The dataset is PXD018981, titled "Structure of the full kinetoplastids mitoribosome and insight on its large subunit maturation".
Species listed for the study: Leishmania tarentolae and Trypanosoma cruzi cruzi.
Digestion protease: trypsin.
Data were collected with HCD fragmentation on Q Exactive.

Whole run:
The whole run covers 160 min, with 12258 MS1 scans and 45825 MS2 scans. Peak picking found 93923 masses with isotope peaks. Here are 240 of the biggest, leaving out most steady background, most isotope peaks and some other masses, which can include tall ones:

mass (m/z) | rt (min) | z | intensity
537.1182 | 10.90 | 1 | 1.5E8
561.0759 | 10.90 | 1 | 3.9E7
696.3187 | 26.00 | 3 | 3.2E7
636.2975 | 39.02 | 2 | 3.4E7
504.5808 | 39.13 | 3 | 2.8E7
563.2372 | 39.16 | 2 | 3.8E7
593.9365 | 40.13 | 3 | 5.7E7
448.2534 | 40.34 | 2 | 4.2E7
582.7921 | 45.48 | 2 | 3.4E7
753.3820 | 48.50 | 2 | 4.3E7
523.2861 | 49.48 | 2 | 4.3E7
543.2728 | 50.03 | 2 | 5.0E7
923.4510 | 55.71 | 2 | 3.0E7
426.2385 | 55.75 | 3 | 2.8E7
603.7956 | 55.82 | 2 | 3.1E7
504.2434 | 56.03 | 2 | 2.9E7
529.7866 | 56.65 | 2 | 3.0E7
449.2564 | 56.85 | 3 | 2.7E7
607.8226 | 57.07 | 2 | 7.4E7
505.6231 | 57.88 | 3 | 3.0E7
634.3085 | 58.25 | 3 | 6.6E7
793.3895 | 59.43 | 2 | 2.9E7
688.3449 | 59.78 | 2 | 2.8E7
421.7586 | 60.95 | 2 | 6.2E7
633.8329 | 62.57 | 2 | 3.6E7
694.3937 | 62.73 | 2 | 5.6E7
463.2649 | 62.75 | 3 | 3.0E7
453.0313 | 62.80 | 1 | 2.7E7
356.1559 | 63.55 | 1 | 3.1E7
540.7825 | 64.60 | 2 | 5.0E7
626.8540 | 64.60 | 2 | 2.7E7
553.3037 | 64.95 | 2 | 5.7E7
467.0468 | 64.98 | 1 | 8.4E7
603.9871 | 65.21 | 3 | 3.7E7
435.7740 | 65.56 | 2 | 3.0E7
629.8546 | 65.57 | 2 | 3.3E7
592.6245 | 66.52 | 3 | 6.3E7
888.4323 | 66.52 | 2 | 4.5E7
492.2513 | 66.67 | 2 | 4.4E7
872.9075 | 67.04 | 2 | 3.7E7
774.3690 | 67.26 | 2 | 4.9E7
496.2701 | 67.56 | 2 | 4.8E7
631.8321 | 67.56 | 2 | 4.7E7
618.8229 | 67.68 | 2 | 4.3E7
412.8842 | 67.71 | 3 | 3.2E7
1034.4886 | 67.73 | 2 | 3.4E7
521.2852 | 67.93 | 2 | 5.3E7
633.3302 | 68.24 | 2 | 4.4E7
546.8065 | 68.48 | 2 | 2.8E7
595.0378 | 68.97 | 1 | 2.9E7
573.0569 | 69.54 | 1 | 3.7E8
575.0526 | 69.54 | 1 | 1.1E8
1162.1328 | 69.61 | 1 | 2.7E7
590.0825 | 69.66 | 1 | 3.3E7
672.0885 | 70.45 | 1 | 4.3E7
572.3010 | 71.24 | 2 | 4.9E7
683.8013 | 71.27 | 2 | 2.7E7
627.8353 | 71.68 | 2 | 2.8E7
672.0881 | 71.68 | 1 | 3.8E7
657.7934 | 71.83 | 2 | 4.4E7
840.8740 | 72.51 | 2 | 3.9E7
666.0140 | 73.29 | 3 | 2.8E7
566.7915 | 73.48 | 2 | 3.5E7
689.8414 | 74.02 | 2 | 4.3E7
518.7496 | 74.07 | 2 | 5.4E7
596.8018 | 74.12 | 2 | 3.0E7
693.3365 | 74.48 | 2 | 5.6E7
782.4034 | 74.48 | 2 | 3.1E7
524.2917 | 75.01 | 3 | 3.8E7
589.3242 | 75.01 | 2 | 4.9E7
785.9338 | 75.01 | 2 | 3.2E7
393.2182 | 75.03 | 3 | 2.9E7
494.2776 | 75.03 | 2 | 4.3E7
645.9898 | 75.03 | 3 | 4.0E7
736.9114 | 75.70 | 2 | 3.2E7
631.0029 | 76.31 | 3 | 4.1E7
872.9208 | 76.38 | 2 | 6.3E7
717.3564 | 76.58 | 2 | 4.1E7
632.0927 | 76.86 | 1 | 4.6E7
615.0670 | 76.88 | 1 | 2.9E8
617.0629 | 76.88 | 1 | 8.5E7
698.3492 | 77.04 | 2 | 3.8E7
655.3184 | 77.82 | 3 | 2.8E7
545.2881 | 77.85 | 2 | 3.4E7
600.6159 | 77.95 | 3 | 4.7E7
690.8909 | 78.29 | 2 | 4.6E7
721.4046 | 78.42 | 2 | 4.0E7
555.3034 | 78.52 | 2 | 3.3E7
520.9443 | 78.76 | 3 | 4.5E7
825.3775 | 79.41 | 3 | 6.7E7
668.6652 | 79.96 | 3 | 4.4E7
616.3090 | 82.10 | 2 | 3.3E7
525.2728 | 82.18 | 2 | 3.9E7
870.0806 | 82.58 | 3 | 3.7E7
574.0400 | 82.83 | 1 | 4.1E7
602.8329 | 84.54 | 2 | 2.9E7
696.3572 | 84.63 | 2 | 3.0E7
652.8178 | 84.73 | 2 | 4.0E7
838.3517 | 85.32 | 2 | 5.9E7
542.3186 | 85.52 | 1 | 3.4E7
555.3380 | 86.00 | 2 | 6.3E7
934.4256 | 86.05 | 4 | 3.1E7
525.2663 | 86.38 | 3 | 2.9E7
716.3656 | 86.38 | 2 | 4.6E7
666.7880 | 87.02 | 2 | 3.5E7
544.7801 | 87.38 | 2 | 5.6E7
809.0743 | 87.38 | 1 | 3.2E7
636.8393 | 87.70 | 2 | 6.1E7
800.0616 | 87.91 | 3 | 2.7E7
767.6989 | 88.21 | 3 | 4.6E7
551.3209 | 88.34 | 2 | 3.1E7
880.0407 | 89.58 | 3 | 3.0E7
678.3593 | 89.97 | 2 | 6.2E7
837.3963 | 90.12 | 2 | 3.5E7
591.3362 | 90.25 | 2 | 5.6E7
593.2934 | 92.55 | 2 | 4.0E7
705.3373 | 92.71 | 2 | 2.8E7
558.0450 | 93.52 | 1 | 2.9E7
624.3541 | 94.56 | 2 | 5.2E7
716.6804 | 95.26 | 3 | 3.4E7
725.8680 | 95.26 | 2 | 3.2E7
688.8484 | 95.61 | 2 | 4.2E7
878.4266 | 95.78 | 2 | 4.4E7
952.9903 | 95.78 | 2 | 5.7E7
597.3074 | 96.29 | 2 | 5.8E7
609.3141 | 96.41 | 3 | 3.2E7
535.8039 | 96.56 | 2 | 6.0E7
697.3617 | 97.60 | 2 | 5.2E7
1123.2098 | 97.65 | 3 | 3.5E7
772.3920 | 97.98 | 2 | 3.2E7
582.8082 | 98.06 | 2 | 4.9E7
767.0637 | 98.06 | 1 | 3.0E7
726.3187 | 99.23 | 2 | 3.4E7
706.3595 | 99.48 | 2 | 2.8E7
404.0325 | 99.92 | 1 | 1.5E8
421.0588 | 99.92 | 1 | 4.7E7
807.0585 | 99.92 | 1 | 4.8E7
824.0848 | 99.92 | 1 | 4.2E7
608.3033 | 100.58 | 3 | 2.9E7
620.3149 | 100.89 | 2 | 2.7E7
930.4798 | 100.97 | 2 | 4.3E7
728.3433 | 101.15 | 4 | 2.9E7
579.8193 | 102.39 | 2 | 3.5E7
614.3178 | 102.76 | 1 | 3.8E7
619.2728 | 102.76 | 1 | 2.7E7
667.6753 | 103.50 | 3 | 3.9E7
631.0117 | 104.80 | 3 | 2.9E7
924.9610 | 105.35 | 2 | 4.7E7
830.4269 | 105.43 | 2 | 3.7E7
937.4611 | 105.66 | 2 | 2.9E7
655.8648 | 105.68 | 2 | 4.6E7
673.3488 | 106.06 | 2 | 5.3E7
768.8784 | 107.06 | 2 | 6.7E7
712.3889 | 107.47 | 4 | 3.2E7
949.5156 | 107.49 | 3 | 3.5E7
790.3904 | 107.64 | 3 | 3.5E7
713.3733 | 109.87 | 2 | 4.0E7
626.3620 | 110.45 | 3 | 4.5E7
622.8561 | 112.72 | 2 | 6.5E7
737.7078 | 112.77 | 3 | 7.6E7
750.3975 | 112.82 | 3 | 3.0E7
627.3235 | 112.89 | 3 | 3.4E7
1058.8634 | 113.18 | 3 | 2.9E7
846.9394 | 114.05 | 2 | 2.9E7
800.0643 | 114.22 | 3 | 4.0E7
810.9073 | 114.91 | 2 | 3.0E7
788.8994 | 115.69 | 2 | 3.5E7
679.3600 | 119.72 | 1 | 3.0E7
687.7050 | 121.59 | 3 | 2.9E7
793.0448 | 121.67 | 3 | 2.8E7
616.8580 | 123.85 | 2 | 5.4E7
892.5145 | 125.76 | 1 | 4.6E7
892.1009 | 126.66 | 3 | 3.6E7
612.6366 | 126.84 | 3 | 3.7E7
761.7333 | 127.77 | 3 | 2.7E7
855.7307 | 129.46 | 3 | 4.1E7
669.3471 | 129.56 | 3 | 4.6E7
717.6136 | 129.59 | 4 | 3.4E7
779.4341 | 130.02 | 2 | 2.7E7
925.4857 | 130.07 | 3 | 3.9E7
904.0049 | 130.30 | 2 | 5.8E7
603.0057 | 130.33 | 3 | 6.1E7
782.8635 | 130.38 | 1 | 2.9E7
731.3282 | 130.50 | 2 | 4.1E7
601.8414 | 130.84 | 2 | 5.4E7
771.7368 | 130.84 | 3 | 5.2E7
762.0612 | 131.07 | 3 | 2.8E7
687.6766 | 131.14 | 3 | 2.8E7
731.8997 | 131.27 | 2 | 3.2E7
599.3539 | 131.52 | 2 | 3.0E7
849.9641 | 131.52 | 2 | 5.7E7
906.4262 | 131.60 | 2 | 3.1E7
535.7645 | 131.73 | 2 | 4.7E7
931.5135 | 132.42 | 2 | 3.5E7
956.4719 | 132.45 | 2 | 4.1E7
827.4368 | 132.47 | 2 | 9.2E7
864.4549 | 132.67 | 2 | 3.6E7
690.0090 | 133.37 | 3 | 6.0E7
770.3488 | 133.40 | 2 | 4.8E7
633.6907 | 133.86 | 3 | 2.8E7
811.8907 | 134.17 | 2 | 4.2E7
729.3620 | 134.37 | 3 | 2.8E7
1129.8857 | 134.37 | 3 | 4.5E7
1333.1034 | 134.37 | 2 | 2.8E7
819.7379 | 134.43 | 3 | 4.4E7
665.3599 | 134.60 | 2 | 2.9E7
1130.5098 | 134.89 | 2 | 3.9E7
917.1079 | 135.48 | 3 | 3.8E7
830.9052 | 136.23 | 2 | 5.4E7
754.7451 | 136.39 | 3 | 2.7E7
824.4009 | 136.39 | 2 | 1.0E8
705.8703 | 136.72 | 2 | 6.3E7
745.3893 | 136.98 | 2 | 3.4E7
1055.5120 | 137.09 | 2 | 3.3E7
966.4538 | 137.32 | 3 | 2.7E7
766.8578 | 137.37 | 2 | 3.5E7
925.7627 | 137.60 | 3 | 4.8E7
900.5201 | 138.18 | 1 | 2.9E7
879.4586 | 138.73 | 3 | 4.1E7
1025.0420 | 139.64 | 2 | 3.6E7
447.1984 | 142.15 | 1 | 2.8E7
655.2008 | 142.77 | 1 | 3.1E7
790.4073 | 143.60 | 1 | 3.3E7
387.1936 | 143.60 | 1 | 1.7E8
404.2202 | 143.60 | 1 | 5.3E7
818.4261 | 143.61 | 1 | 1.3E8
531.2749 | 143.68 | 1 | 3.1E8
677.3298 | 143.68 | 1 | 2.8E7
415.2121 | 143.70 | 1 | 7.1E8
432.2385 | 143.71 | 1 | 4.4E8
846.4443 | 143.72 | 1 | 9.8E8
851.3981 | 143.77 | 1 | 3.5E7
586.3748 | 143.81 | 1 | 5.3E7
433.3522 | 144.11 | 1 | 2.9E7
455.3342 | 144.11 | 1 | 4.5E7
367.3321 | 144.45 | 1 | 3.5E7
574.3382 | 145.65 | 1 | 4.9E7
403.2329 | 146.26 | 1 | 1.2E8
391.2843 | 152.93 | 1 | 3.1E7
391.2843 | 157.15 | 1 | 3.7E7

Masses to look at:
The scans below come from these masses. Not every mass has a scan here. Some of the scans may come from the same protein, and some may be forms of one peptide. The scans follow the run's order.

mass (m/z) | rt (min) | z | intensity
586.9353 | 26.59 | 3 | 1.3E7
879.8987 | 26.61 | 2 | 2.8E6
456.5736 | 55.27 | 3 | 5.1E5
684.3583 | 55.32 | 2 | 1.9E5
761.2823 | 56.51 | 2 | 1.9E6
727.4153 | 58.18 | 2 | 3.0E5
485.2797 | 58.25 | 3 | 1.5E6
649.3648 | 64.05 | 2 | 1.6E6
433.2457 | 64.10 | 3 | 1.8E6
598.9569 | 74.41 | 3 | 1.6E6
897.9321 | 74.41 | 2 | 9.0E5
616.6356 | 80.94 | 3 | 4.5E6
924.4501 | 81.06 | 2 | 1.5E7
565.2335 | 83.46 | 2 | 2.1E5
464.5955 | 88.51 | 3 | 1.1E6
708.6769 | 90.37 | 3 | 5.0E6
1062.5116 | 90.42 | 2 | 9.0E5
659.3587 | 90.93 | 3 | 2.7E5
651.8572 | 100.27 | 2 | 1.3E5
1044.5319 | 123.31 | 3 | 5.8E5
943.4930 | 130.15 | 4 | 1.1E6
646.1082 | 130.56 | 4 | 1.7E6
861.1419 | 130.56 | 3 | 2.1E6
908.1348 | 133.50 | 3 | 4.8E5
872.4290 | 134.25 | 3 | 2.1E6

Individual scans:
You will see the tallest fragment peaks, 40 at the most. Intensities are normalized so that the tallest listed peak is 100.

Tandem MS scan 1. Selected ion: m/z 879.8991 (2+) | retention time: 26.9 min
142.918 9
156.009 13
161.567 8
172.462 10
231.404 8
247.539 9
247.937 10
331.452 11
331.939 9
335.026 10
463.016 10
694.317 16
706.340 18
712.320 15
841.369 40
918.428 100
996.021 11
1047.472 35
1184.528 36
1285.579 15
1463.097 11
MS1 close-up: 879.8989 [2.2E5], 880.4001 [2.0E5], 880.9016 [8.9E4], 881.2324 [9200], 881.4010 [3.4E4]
Ranking:
#1 VSESATHEPDTQQSSR, 0.90
From: Uncharacterized protein (LtaPh_0508800, A0A640K953)
Ion assignments:
918.43  y(8)
841.37  b(8)
1184.53  y(10)
1047.47  y(9)
694.32  b(7)-H2O
1285.58  y(11)
712.32  b(7)

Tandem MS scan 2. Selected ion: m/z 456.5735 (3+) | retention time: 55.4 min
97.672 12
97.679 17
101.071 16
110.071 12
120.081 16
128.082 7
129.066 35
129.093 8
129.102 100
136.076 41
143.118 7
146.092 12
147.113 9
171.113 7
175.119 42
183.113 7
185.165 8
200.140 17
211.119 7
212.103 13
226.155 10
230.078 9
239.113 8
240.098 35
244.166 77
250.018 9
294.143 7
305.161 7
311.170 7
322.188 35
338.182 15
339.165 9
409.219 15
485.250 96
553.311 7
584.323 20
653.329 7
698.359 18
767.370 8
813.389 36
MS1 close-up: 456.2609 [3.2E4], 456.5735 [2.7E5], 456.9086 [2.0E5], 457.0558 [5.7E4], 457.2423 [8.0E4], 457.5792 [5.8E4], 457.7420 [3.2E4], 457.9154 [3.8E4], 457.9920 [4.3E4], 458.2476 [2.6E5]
Ranking:
#1 QQVAKDNVYFR, 0.99
From: Transmembrane protein (LtaPh_2626200, A0A640KJ70)
Ion assignments:
485.25  y(3)
175.12  y(1)
136.08  imm Y
813.39  y(6)
322.19  y(2)
240.10  b(2)-NH3
584.32  y(4)
698.36  y(5)
200.14  internal AK
120.08  imm F
101.07  a(1)
409.22  b(4)-H2O
338.18  b(3)-H2O
339.17  b(3)-NH3
230.08  internal DN
767.37  b(7)-NH3
239.11  b(2)-H2O
143.12  internal VA-CO
171.11  internal VA
305.16  y(2)-NH3
653.33  b(6)-NH3

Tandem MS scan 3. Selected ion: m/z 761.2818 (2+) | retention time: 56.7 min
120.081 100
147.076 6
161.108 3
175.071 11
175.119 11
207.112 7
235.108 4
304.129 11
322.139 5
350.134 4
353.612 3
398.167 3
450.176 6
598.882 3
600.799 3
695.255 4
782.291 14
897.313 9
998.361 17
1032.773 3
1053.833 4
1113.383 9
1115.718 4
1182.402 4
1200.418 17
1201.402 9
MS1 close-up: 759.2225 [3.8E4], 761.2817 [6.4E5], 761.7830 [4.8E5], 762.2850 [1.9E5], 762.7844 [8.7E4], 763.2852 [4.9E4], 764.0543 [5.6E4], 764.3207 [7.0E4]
Ranking:
#1 SSFSDTDSNMC[+57.0215]DR, 0.99
From: Transmembrane protein (LtaPh_2626200, A0A640KJ70)
Ion assignments:
120.08  imm F
998.36  y(8)
1200.42  y(10)
782.29  y(6)
304.13  b(3)-H2O
175.07  b(2)
175.12  y(1)
1113.38  y(9)
897.31  y(7)
207.11  internal SF-CO
147.08  a(2)
450.18  y(3)
322.14  b(3)
235.11  internal SF
1182.40  y(10)-H2O
350.13  internal FSD
695.26  y(5)

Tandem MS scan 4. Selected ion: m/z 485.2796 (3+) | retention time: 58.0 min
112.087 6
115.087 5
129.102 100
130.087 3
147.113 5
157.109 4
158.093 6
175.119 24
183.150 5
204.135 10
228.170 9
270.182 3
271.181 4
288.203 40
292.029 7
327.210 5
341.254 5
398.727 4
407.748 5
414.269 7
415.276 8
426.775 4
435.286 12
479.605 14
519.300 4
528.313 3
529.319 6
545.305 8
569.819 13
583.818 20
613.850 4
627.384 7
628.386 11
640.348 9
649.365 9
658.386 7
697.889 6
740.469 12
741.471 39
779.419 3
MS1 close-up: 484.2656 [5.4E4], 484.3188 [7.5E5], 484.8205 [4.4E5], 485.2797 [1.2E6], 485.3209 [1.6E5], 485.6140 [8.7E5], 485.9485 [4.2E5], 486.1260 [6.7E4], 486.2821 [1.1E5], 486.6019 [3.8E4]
Ranking:
#1 RAVSPERLQELR, 0.99
From: Uncharacterized protein (LtaPh_0508800, A0A640K953)
Ion assignments:
288.20  y(2)
175.12  y(1)
583.82  b(10)++
479.61  prec-NH3+++
640.35  b(6)
649.37  y(11)++
545.31  y(4)
658.39  y(5)
158.09  y(1)-NH3
112.09  imm R-NH3
407.75  y(6)++
327.21  b(3)
519.30  b(9)++
398.73  b(7)++
271.18  y(2)-NH3
613.85  y(10)++
157.11  y(1)-H2O
779.42  b(7)-NH3

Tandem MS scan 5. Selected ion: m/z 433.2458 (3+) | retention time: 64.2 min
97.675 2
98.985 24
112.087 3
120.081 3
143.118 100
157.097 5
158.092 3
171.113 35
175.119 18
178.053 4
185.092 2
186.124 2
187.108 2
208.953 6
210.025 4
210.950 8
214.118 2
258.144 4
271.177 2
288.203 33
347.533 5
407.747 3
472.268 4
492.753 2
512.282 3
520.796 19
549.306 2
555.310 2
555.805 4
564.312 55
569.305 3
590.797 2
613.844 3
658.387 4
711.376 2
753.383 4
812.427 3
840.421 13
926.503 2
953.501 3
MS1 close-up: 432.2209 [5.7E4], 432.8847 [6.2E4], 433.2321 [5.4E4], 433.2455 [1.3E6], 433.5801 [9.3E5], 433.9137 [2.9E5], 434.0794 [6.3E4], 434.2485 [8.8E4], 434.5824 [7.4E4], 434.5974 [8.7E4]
Relative to scan 4, this peptide measures about 156.10 Da lighter. The peaks in common include that scan's y(1), y(2), y(5), y(6)++ and y(10)++. Moved by the same mass: that scan's b(3) to 171.11 (b(2) here).
Ranking:
#1 AVSPERLQELR, 0.99
From: Uncharacterized protein (LtaPh_0508800, A0A640K953)
Ion assignments:
143.12  a(2)
564.31  y(9)++
171.11  b(2)
288.20  y(2)
520.80  y(8)++
175.12  y(1)
347.53  y(8)+++
157.10  internal SP-CO
472.27  y(7)++
258.14  b(3)
753.38  internal PERLQE
658.39  y(5)
407.75  y(6)++
112.09  imm R-NH3
158.09  y(1)-NH3
512.28  y(8)-NH3++
613.84  y(10)++
185.09  internal SP
187.11  internal VS
271.18  y(2)-NH3
555.31  y(9)-H2O++
926.50  y(7)-NH3

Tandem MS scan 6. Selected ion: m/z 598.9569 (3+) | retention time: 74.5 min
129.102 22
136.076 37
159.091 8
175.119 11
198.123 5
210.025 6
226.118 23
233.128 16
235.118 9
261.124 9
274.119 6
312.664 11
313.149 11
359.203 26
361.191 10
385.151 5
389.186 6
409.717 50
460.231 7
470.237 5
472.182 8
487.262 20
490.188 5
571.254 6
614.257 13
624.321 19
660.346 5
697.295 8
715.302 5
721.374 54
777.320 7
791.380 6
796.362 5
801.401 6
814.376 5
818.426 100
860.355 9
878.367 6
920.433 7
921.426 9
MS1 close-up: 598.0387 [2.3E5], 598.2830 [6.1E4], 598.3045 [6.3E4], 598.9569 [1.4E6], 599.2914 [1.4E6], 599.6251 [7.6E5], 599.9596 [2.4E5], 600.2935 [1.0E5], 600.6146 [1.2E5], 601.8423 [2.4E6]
Ranking:
#1 YPQSWDTVPPHQPSR, 0.99
From: Uncharacterized protein (LtaPh_0508800, A0A640K953)
Ion assignments:
818.43  y(7)
721.37  y(6)
409.72  y(7)++
136.08  imm Y
359.20  y(3)
226.12  internal PQ
487.26  y(4)
624.32  y(5)
233.13  a(2)
614.26  internal PQSWD
175.12  y(1)
312.66  y(5)++
313.15  internal PQS
361.19  y(6)++
235.12  internal PH
261.12  b(2)
860.36  b(7)-H2O
159.09  imm W
777.32  b(6)
460.23  internal PPHQ
274.12  internal SW
389.19  b(3)
878.37  b(7)
801.40  y(7)-NH3
715.30  internal PQSWDT
198.12  internal PQ-CO
470.24  y(4)-NH3

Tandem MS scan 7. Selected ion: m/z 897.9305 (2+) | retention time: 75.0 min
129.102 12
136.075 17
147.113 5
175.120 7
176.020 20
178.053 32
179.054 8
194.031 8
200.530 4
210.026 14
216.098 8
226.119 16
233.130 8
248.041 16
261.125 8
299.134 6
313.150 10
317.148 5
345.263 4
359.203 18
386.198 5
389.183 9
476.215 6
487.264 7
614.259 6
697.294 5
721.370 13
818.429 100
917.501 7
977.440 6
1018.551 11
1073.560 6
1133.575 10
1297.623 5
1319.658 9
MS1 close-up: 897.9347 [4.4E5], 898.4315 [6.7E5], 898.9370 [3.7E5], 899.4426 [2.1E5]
Same neutral mass as scan 6, at another charge. Recurring here: that scan's b(2), b(3), y(1), y(3), y(4), y(6) and y(7).
Ranking:
#1 YPQSWDTVPPHQPSR, 0.99
From: Uncharacterized protein (LtaPh_0508800, A0A640K953)
Ion assignments:
818.43  y(7)
359.20  y(3)
136.08  imm Y
226.12  internal PQ
721.37  y(6)
1018.55  y(9)
313.15  internal PQS
1133.58  y(10)
1319.66  y(11)
389.18  b(3)
261.13  b(2)
233.13  a(2)
216.10  internal QS
175.12  y(1)
487.26  y(4)
917.50  y(8)
614.26  internal PQSWD
977.44  b(8)
476.22  b(4)

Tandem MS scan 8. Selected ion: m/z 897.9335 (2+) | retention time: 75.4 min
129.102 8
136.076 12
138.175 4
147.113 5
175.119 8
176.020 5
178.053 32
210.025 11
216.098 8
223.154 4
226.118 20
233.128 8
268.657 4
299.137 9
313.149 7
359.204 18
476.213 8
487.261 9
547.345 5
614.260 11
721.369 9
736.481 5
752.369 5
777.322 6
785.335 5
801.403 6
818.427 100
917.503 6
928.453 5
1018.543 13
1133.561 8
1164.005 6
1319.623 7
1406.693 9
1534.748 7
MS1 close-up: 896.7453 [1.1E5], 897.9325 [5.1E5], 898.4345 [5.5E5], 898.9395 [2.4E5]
Same neutral mass as scan 6, at another charge. Recurring here: scan 6's b(6), y(1), y(3), y(4), y(6) and y(7).
Ranking:
#1 YPQSWDTVPPHQPSR, 0.99
From: Uncharacterized protein (LtaPh_0508800, A0A640K953)
Ion assignments:
818.43  y(7)
226.12  internal PQ
359.20  y(3)
1018.54  y(9)
136.08  imm Y
614.26  internal PQSWD
721.37  y(6)
1406.69  y(12)
487.26  y(4)
216.10  internal QS
233.13  a(2)
1133.56  y(10)
175.12  y(1)
476.21  b(4)
313.15  internal PQS
1534.75  y(13)
1319.62  y(11)
917.50  y(8)
801.40  y(7)-NH3
777.32  b(6)

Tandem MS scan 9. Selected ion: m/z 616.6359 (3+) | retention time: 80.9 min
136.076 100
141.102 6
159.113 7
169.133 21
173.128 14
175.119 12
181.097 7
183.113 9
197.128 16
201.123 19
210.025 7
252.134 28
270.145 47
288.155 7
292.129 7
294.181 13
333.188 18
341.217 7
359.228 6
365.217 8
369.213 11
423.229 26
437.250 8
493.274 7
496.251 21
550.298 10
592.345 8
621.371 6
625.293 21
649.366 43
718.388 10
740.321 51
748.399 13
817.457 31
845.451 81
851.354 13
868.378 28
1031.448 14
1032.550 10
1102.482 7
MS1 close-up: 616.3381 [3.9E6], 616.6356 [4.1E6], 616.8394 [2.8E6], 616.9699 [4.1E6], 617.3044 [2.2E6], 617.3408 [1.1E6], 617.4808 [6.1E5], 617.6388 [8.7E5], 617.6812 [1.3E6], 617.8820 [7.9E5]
Ranking:
#1 VPPVAGAGPAYQDEYGTR, 0.99
From: Uncharacterized protein (LtaPh_0508800, A0A640K953)
Ion assignments:
136.08  imm Y
740.32  y(6)
649.37  b(8)
817.46  b(10)
868.38  y(7)
496.25  y(4)
625.29  y(5)
169.13  a(2)
333.19  y(3)
197.13  b(2)
1031.45  y(8)
851.35  y(7)-NH3
294.18  b(3)
175.12  y(1)
365.22  internal PPVA
592.35  b(7)
292.13  internal YQ
493.27  internal PPVAGA
1102.48  y(9)
621.37  a(8)

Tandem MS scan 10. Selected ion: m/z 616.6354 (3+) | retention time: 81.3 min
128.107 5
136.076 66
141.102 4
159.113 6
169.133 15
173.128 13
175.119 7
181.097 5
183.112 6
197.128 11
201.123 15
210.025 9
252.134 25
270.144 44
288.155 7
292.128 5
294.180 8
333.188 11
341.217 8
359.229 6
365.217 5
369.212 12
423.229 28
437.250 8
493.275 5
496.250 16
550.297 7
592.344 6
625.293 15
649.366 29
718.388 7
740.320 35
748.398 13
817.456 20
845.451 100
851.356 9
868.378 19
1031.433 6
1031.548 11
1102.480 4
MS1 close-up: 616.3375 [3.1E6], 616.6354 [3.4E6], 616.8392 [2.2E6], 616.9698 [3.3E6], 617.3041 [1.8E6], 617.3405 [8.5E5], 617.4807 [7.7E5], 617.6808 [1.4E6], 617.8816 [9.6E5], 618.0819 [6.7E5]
Same precursor as scan 9 and at about the same time. The peaks in common include that scan's y(1), y(3), y(4), y(5), y(6), y(7), y(8) and y(9).
Ranking:
#1 VPPVAGAGPAYQDEYGTR, 0.99
From: Uncharacterized protein (LtaPh_0508800, A0A640K953)
Ion assignments:
136.08  imm Y
740.32  y(6)
649.37  b(8)
817.46  b(10)
868.38  y(7)
496.25  y(4)
625.29  y(5)
169.13  a(2)
333.19  y(3)
197.13  b(2)
851.36  y(7)-NH3
294.18  b(3)
175.12  y(1)
1031.43  y(8)
592.34  b(7)
365.22  internal PPVA
493.28  internal PPVAGA
292.13  internal YQ
1102.48  y(9)

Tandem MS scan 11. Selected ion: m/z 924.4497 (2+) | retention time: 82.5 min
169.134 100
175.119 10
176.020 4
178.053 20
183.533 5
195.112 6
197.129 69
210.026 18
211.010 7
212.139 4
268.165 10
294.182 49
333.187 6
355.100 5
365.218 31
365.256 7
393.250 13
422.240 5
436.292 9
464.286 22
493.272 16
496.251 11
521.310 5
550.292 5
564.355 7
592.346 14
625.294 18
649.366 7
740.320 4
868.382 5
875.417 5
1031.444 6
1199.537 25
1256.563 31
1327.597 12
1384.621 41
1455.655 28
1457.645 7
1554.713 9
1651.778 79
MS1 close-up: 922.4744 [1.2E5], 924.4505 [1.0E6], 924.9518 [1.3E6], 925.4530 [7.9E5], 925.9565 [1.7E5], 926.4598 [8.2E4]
The same neutral mass as scan 10, in a different charge state. Recurring here: that scan's b(8), y(1), y(3), y(4), y(5), y(6), y(7) and y(8).
Ranking:
#1 VPPVAGAGPAYQDEYGTR, 0.99
From: Uncharacterized protein (LtaPh_0508800, A0A640K953)
Ion assignments:
169.13  a(2)
1651.78  y(16)
197.13  b(2)
294.18  b(3)
1384.62  y(13)
1256.56  y(11)
365.22  internal PPVA
1455.66  y(14)
1199.54  y(10)
464.29  b(5)
625.29  y(5)
592.35  b(7)
393.25  b(4)
1327.60  y(12)
496.25  y(4)
175.12  y(1)
268.17  internal PVA
436.29  a(5)
1554.71  y(15)
564.36  a(7)
365.26  a(4)
649.37  b(8)
1031.44  y(8)
333.19  y(3)
195.11  internal PP
868.38  y(7)
422.24  internal PPVAG
521.31  b(6)
740.32  y(6)

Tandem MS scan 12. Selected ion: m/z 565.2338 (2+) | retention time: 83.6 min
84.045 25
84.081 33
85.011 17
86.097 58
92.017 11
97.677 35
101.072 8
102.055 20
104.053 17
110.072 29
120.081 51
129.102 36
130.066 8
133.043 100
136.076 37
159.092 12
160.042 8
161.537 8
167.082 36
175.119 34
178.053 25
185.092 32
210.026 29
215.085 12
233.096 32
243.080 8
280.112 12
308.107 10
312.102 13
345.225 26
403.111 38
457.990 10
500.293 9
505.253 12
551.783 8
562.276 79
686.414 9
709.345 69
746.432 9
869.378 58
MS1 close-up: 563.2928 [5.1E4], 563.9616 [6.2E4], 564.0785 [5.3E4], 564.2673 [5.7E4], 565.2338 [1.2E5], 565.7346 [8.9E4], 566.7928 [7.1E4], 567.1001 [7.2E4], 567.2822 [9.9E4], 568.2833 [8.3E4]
Ranking:
#1 EMC[+57.0215]FGC[+57.0215]GLR, 0.99
From: Transmembrane protein (LtaPh_2626200, A0A640KJ70)
Ion assignments:
133.04  imm C(cam)
562.28  y(5)
709.35  y(6)
869.38  y(7)
86.10  imm L/I
120.08  imm F
403.11  b(3)-H2O
175.12  y(1)
233.10  a(2)
345.23  y(3)
84.05  imm E-H2O
102.06  a(1)
104.05  imm M
280.11  internal C[+57.0215]F-CO
505.25  y(4)
308.11  internal C[+57.0215]F
243.08  b(2)-H2O

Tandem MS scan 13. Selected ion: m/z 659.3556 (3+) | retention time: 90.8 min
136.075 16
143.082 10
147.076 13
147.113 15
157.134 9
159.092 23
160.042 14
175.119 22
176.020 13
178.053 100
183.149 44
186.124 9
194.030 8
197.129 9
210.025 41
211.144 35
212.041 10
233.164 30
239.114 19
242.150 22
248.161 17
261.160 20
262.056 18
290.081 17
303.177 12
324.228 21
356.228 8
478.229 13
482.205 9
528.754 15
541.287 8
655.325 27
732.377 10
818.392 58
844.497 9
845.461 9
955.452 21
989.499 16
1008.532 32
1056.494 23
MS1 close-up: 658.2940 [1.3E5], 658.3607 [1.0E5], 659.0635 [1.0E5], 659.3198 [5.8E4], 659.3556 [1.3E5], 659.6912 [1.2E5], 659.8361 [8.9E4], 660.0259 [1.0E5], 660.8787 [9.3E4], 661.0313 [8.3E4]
Ranking:
#1 EC[+57.0215]PIIIGGKPYTSSNVIK, 0.60
From: Multifunctional fusion protein (LtaPh_0301900, A0A640K7W6), if the peptide is right
Ion assignments:
1008.53  y(9)
290.08  b(2)
136.08  imm Y
147.11  y(1)
482.21  b(4)-H2O

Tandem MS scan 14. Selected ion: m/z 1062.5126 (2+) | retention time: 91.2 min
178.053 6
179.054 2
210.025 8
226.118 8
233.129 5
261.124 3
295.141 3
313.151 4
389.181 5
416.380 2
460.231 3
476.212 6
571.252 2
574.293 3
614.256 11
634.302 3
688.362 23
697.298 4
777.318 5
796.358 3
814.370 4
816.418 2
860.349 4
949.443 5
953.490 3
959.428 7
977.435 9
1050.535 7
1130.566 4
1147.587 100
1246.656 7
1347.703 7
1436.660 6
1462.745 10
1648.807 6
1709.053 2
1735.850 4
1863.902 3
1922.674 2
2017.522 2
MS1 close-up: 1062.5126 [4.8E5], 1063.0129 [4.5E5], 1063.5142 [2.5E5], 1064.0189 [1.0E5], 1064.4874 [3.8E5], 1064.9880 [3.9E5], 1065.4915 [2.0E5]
Compared with scan 8, this peptide measures about 329.16 Da heavier. Shared peaks include that scan's b(4) and b(6). Shifted by that mass: that scan's y(3) to 688.36 (y(6) here), y(4) to 816.42 (y(7) here), y(6) to 1050.54 (y(9) here), y(7) to 1147.59 (y(10) here), y(8) to 1246.66 (y(11) here).
Ranking:
#1 YPQSWDTVPPHQPSRSEI, 0.99
From: Uncharacterized protein (LtaPh_0508800, A0A640K953)
Ion assignments:
1147.59  y(10)
688.36  y(6)
614.26  internal PQSWD
1462.75  y(13)
977.44  b(8)
226.12  internal PQ
959.43  b(8)-H2O
1050.54  y(9)
1246.66  y(11)
1347.70  y(12)
476.21  b(4)
1436.66  b(12)
1648.81  y(14)
949.44  a(8)
389.18  b(3)
777.32  b(6)
233.13  a(2)
1130.57  y(10)-NH3
313.15  internal PQS
860.35  b(7)-H2O
1735.85  y(15)
574.29  y(10)++
295.14  internal PQS-H2O
460.23  internal PPHQ
1863.90  b(16)
953.49  y(8)
261.12  b(2)
816.42  y(7)

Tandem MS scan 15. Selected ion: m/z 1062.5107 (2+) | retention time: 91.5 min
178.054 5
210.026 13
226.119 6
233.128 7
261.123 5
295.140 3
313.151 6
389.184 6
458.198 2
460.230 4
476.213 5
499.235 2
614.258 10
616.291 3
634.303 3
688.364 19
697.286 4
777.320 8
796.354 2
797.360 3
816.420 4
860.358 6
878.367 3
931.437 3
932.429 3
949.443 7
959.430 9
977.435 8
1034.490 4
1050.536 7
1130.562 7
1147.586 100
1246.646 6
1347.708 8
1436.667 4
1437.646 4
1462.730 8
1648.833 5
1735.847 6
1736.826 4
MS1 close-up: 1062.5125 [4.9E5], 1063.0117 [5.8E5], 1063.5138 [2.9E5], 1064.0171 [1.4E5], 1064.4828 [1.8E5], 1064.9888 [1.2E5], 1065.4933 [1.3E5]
The same precursor as scan 14 and at about the same time. Recurring here: scan 14's y(7), y(9), y(10), y(11), y(12), y(13), y(14) and y(15).
Ranking:
#1 YPQSWDTVPPHQPSRSEI, 0.99
From: Uncharacterized protein (LtaPh_0508800, A0A640K953)
Ion assignments:
1147.59  y(10)
688.36  y(6)
614.26  internal PQSWD
959.43  b(8)-H2O
977.44  b(8)
1462.73  y(13)
1347.71  y(12)
777.32  b(6)
949.44  a(8)
233.13  a(2)
1050.54  y(9)
1130.56  y(10)-NH3
226.12  internal PQ
389.18  b(3)
313.15  internal PQS
1246.65  y(11)
860.36  b(7)-H2O
1735.85  y(15)
261.12  b(2)
476.21  b(4)
1648.83  y(14)
1436.67  b(12)
816.42  y(7)
460.23  internal PPHQ
878.37  b(7)
295.14  internal PQS-H2O
932.43  b(16)++
458.20  b(4)-H2O

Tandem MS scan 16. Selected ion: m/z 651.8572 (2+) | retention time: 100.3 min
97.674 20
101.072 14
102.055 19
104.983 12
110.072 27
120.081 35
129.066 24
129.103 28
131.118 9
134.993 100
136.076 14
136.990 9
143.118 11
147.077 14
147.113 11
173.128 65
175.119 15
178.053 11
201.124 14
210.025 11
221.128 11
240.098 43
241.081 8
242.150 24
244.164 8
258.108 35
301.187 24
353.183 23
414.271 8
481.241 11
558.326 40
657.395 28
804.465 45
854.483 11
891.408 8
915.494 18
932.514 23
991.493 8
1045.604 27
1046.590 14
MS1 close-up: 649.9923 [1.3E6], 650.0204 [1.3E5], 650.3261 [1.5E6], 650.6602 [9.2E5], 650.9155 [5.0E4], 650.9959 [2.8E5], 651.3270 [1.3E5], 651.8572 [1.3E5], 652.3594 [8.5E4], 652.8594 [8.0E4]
Ranking:
#1 EQLQFVGSIGPK, 0.99
From: Uncharacterized protein (LtaPh_0508800, A0A640K953)
Ion assignments:
173.13  internal SI-CO
804.47  y(8)
240.10  b(2)-H2O
558.33  y(6)
258.11  b(2)
120.08  imm F
129.10  y(1)-H2O
657.40  y(7)
1045.60  y(10)
242.15  internal QL
301.19  y(3)
353.18  b(3)-H2O
932.51  y(9)
102.06  a(1)
915.49  y(9)-NH3
101.07  imm Q
201.12  internal SI
147.11  y(1)
481.24  b(4)-H2O
241.08  b(2)-NH3
414.27  y(4)
244.16  y(2)

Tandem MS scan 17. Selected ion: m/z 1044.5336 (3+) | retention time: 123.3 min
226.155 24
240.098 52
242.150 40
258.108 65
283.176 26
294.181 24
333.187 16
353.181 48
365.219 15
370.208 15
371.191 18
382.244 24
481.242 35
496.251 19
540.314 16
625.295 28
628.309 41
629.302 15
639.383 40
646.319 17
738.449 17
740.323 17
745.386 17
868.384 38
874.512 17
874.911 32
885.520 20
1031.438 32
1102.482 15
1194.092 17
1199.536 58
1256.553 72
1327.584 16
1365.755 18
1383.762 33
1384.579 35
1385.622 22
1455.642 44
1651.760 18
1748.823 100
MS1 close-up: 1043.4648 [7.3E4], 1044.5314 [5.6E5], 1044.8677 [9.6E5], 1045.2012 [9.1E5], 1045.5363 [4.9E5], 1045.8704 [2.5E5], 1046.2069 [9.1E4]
Relative to scan 9, this peptide measures about 1283.69 Da heavier. Shared peaks include scan 9's y(3), y(4), y(5), y(6), y(7), y(8) and y(9).
Ranking:
#1 EQLQFVGSIGPKVPPVAGAGPAYQDEYGTR, 0.99
From: Uncharacterized protein (LtaPh_0508800, A0A640K953)
Ion assignments:
1748.82  y(17)
1256.55  y(11)
258.11  b(2)
1199.54  y(10)
240.10  b(2)-H2O
353.18  b(3)-H2O
1455.64  y(14)
628.31  b(5)-H2O
242.15  internal QL
868.38  y(7)
481.24  b(4)-H2O
1383.76  b(13)
1031.44  y(8)
874.91  y(17)++
625.30  y(5)
283.18  internal GPK
294.18  internal VPP
382.24  internal GPKV
226.16  internal PK
496.25  y(4)
1365.76  b(13)-H2O
371.19  b(3)
1651.76  y(16)
1194.09  y(24)++
740.32  y(6)
646.32  b(5)
745.39  b(6)
333.19  y(3)
1327.58  y(12)
629.30  b(5)-NH3
1102.48  y(9)
365.22  internal PPVA
370.21  internal QLQ

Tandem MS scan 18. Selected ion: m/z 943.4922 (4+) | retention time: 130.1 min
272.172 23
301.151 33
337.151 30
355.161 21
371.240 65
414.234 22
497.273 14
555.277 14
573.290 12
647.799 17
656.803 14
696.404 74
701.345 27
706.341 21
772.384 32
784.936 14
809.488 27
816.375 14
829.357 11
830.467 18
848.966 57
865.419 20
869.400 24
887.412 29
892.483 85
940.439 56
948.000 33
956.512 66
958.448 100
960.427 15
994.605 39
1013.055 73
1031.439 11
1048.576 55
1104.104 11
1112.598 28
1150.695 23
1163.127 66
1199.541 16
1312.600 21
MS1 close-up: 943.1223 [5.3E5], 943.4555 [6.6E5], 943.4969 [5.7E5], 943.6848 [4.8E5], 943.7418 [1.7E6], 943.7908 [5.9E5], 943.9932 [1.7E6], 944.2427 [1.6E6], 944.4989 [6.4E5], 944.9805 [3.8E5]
Ranking: no peptide assigned

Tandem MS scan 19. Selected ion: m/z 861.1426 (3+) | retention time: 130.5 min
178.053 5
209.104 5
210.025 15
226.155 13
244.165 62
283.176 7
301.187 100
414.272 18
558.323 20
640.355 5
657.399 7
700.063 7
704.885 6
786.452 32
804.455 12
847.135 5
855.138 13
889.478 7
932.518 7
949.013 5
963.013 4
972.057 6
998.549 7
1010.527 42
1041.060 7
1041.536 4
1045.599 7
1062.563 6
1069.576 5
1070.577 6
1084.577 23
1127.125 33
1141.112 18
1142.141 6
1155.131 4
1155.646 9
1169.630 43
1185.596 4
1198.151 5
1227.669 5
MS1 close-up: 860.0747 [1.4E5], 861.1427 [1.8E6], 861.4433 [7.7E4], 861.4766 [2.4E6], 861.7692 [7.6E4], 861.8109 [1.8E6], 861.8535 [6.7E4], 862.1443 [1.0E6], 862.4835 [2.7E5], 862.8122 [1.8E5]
Relative to scan 16, this peptide measures about 1278.71 Da heavier. Shared peaks include that scan's y(2), y(3), y(4), y(6), y(7), y(8), y(9) and y(10).
Ranking:
#1 AVSPERLQELREQLQFVGSIGPK, 0.99
From: Uncharacterized protein (LtaPh_0508800, A0A640K953)
Ion assignments:
301.19  y(3)
244.17  y(2)
1169.63  b(21)++
1010.53  b(9)
786.45  y(14)++
1084.58  b(19)++
558.32  y(6)
1141.11  b(20)++
414.27  y(4)
226.16  y(2)-H2O
855.14  prec-H2O+++
804.46  y(8)
1155.65  y(11)-H2O
283.18  y(3)-H2O
889.48  b(15)++
1041.06  b(18)++
1045.60  y(10)
657.40  y(7)
932.52  y(9)
704.89  b(12)++
640.36  b(11)++
963.01  b(16)++

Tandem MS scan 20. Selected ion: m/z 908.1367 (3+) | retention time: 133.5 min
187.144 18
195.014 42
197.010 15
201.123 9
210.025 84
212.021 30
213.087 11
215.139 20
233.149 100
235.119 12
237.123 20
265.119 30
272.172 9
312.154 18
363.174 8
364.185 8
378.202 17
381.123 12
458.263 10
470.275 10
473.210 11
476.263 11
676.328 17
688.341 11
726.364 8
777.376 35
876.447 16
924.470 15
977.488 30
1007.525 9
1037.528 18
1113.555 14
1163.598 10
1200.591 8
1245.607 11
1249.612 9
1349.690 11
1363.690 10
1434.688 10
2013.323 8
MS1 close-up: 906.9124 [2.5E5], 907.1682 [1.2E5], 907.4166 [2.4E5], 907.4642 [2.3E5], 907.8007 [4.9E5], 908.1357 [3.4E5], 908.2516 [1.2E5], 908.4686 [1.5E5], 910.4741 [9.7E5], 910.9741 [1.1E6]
Ranking:
#1 SIKEGFDVTPTISYPHQLPDVYTL at M+2, 0.90
From: Multifunctional fusion protein (LtaPh_0301900, A0A640K7W6)
Ion assignments:
233.15  y(2)
777.38  b(7)
977.49  b(9)
215.14  y(2)-H2O
312.15  internal PDV
378.20  y(3)-H2O
876.45  b(8)
1113.56  b(20)++
688.34  internal PHQLPD
476.26  internal PHQL
458.26  b(4)
201.12  b(2)
1007.53  b(18)++
364.19  internal ISY

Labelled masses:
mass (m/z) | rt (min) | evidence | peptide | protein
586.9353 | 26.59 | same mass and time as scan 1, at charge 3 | VSESATHEPDTQQSSR | Uncharacterized protein (A0A640K953)
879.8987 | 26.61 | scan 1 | VSESATHEPDTQQSSR | Uncharacterized protein (A0A640K953)
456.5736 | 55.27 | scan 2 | QQVAKDNVYFR | Transmembrane protein (A0A640KJ70)
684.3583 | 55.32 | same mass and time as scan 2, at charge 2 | QQVAKDNVYFR | Transmembrane protein (A0A640KJ70)
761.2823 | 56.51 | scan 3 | SSFSDTDSNMC[+57.0215]DR | Transmembrane protein (A0A640KJ70)
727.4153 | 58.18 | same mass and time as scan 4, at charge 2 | RAVSPERLQELR | Uncharacterized protein (A0A640K953)
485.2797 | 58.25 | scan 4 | RAVSPERLQELR | Uncharacterized protein (A0A640K953)
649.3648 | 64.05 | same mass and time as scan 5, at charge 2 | AVSPERLQELR | Uncharacterized protein (A0A640K953)
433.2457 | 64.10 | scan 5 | AVSPERLQELR | Uncharacterized protein (A0A640K953)
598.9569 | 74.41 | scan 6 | YPQSWDTVPPHQPSR | Uncharacterized protein (A0A640K953)
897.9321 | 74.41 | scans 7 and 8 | YPQSWDTVPPHQPSR | Uncharacterized protein (A0A640K953)
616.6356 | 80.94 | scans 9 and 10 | VPPVAGAGPAYQDEYGTR | Uncharacterized protein (A0A640K953)
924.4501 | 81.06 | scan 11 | VPPVAGAGPAYQDEYGTR | Uncharacterized protein (A0A640K953)
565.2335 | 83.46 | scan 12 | EMC[+57.0215]FGC[+57.0215]GLR | Transmembrane protein (A0A640KJ70)
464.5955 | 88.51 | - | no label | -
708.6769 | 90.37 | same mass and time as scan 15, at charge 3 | YPQSWDTVPPHQPSRSEI | Uncharacterized protein (A0A640K953)
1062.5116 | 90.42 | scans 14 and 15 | YPQSWDTVPPHQPSRSEI | Uncharacterized protein (A0A640K953)
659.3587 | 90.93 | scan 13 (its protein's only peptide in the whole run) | EC[+57.0215]PIIIGGKPYTSSNVIK (uncertain) | Multifunctional fusion protein (A0A640K7W6), if the peptide is right (rests on one peptide)
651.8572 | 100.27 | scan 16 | EQLQFVGSIGPK | Uncharacterized protein (A0A640K953)
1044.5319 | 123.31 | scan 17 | EQLQFVGSIGPKVPPVAGAGPAYQDEYGTR | Uncharacterized protein (A0A640K953)
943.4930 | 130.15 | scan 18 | no label | -
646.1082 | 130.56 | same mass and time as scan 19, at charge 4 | AVSPERLQELREQLQFVGSIGPK | Uncharacterized protein (A0A640K953)
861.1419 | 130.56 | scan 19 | AVSPERLQELREQLQFVGSIGPK | Uncharacterized protein (A0A640K953)
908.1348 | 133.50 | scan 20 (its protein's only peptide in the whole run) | SIKEGFDVTPTISYPHQLPDVYTL at M+2 | Multifunctional fusion protein (A0A640K7W6) (rests on one peptide)
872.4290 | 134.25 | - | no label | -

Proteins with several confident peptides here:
- Scans 1, 4, 5, 6, 7, 8, 9, 10, 11, 14, 15, 16, 17 and 19: 9 peptides of Uncharacterized protein (LtaPh_0508800, A0A640K953). These scans cover residues 65-80, 92-133 and 138-155 of its 155 residues.
- Scans 2, 3 and 12: 3 peptides of Transmembrane protein (LtaPh_2626200, A0A640KJ70). These scans cover residues 195-203, 207-219 and 224-234 of its 269 residues.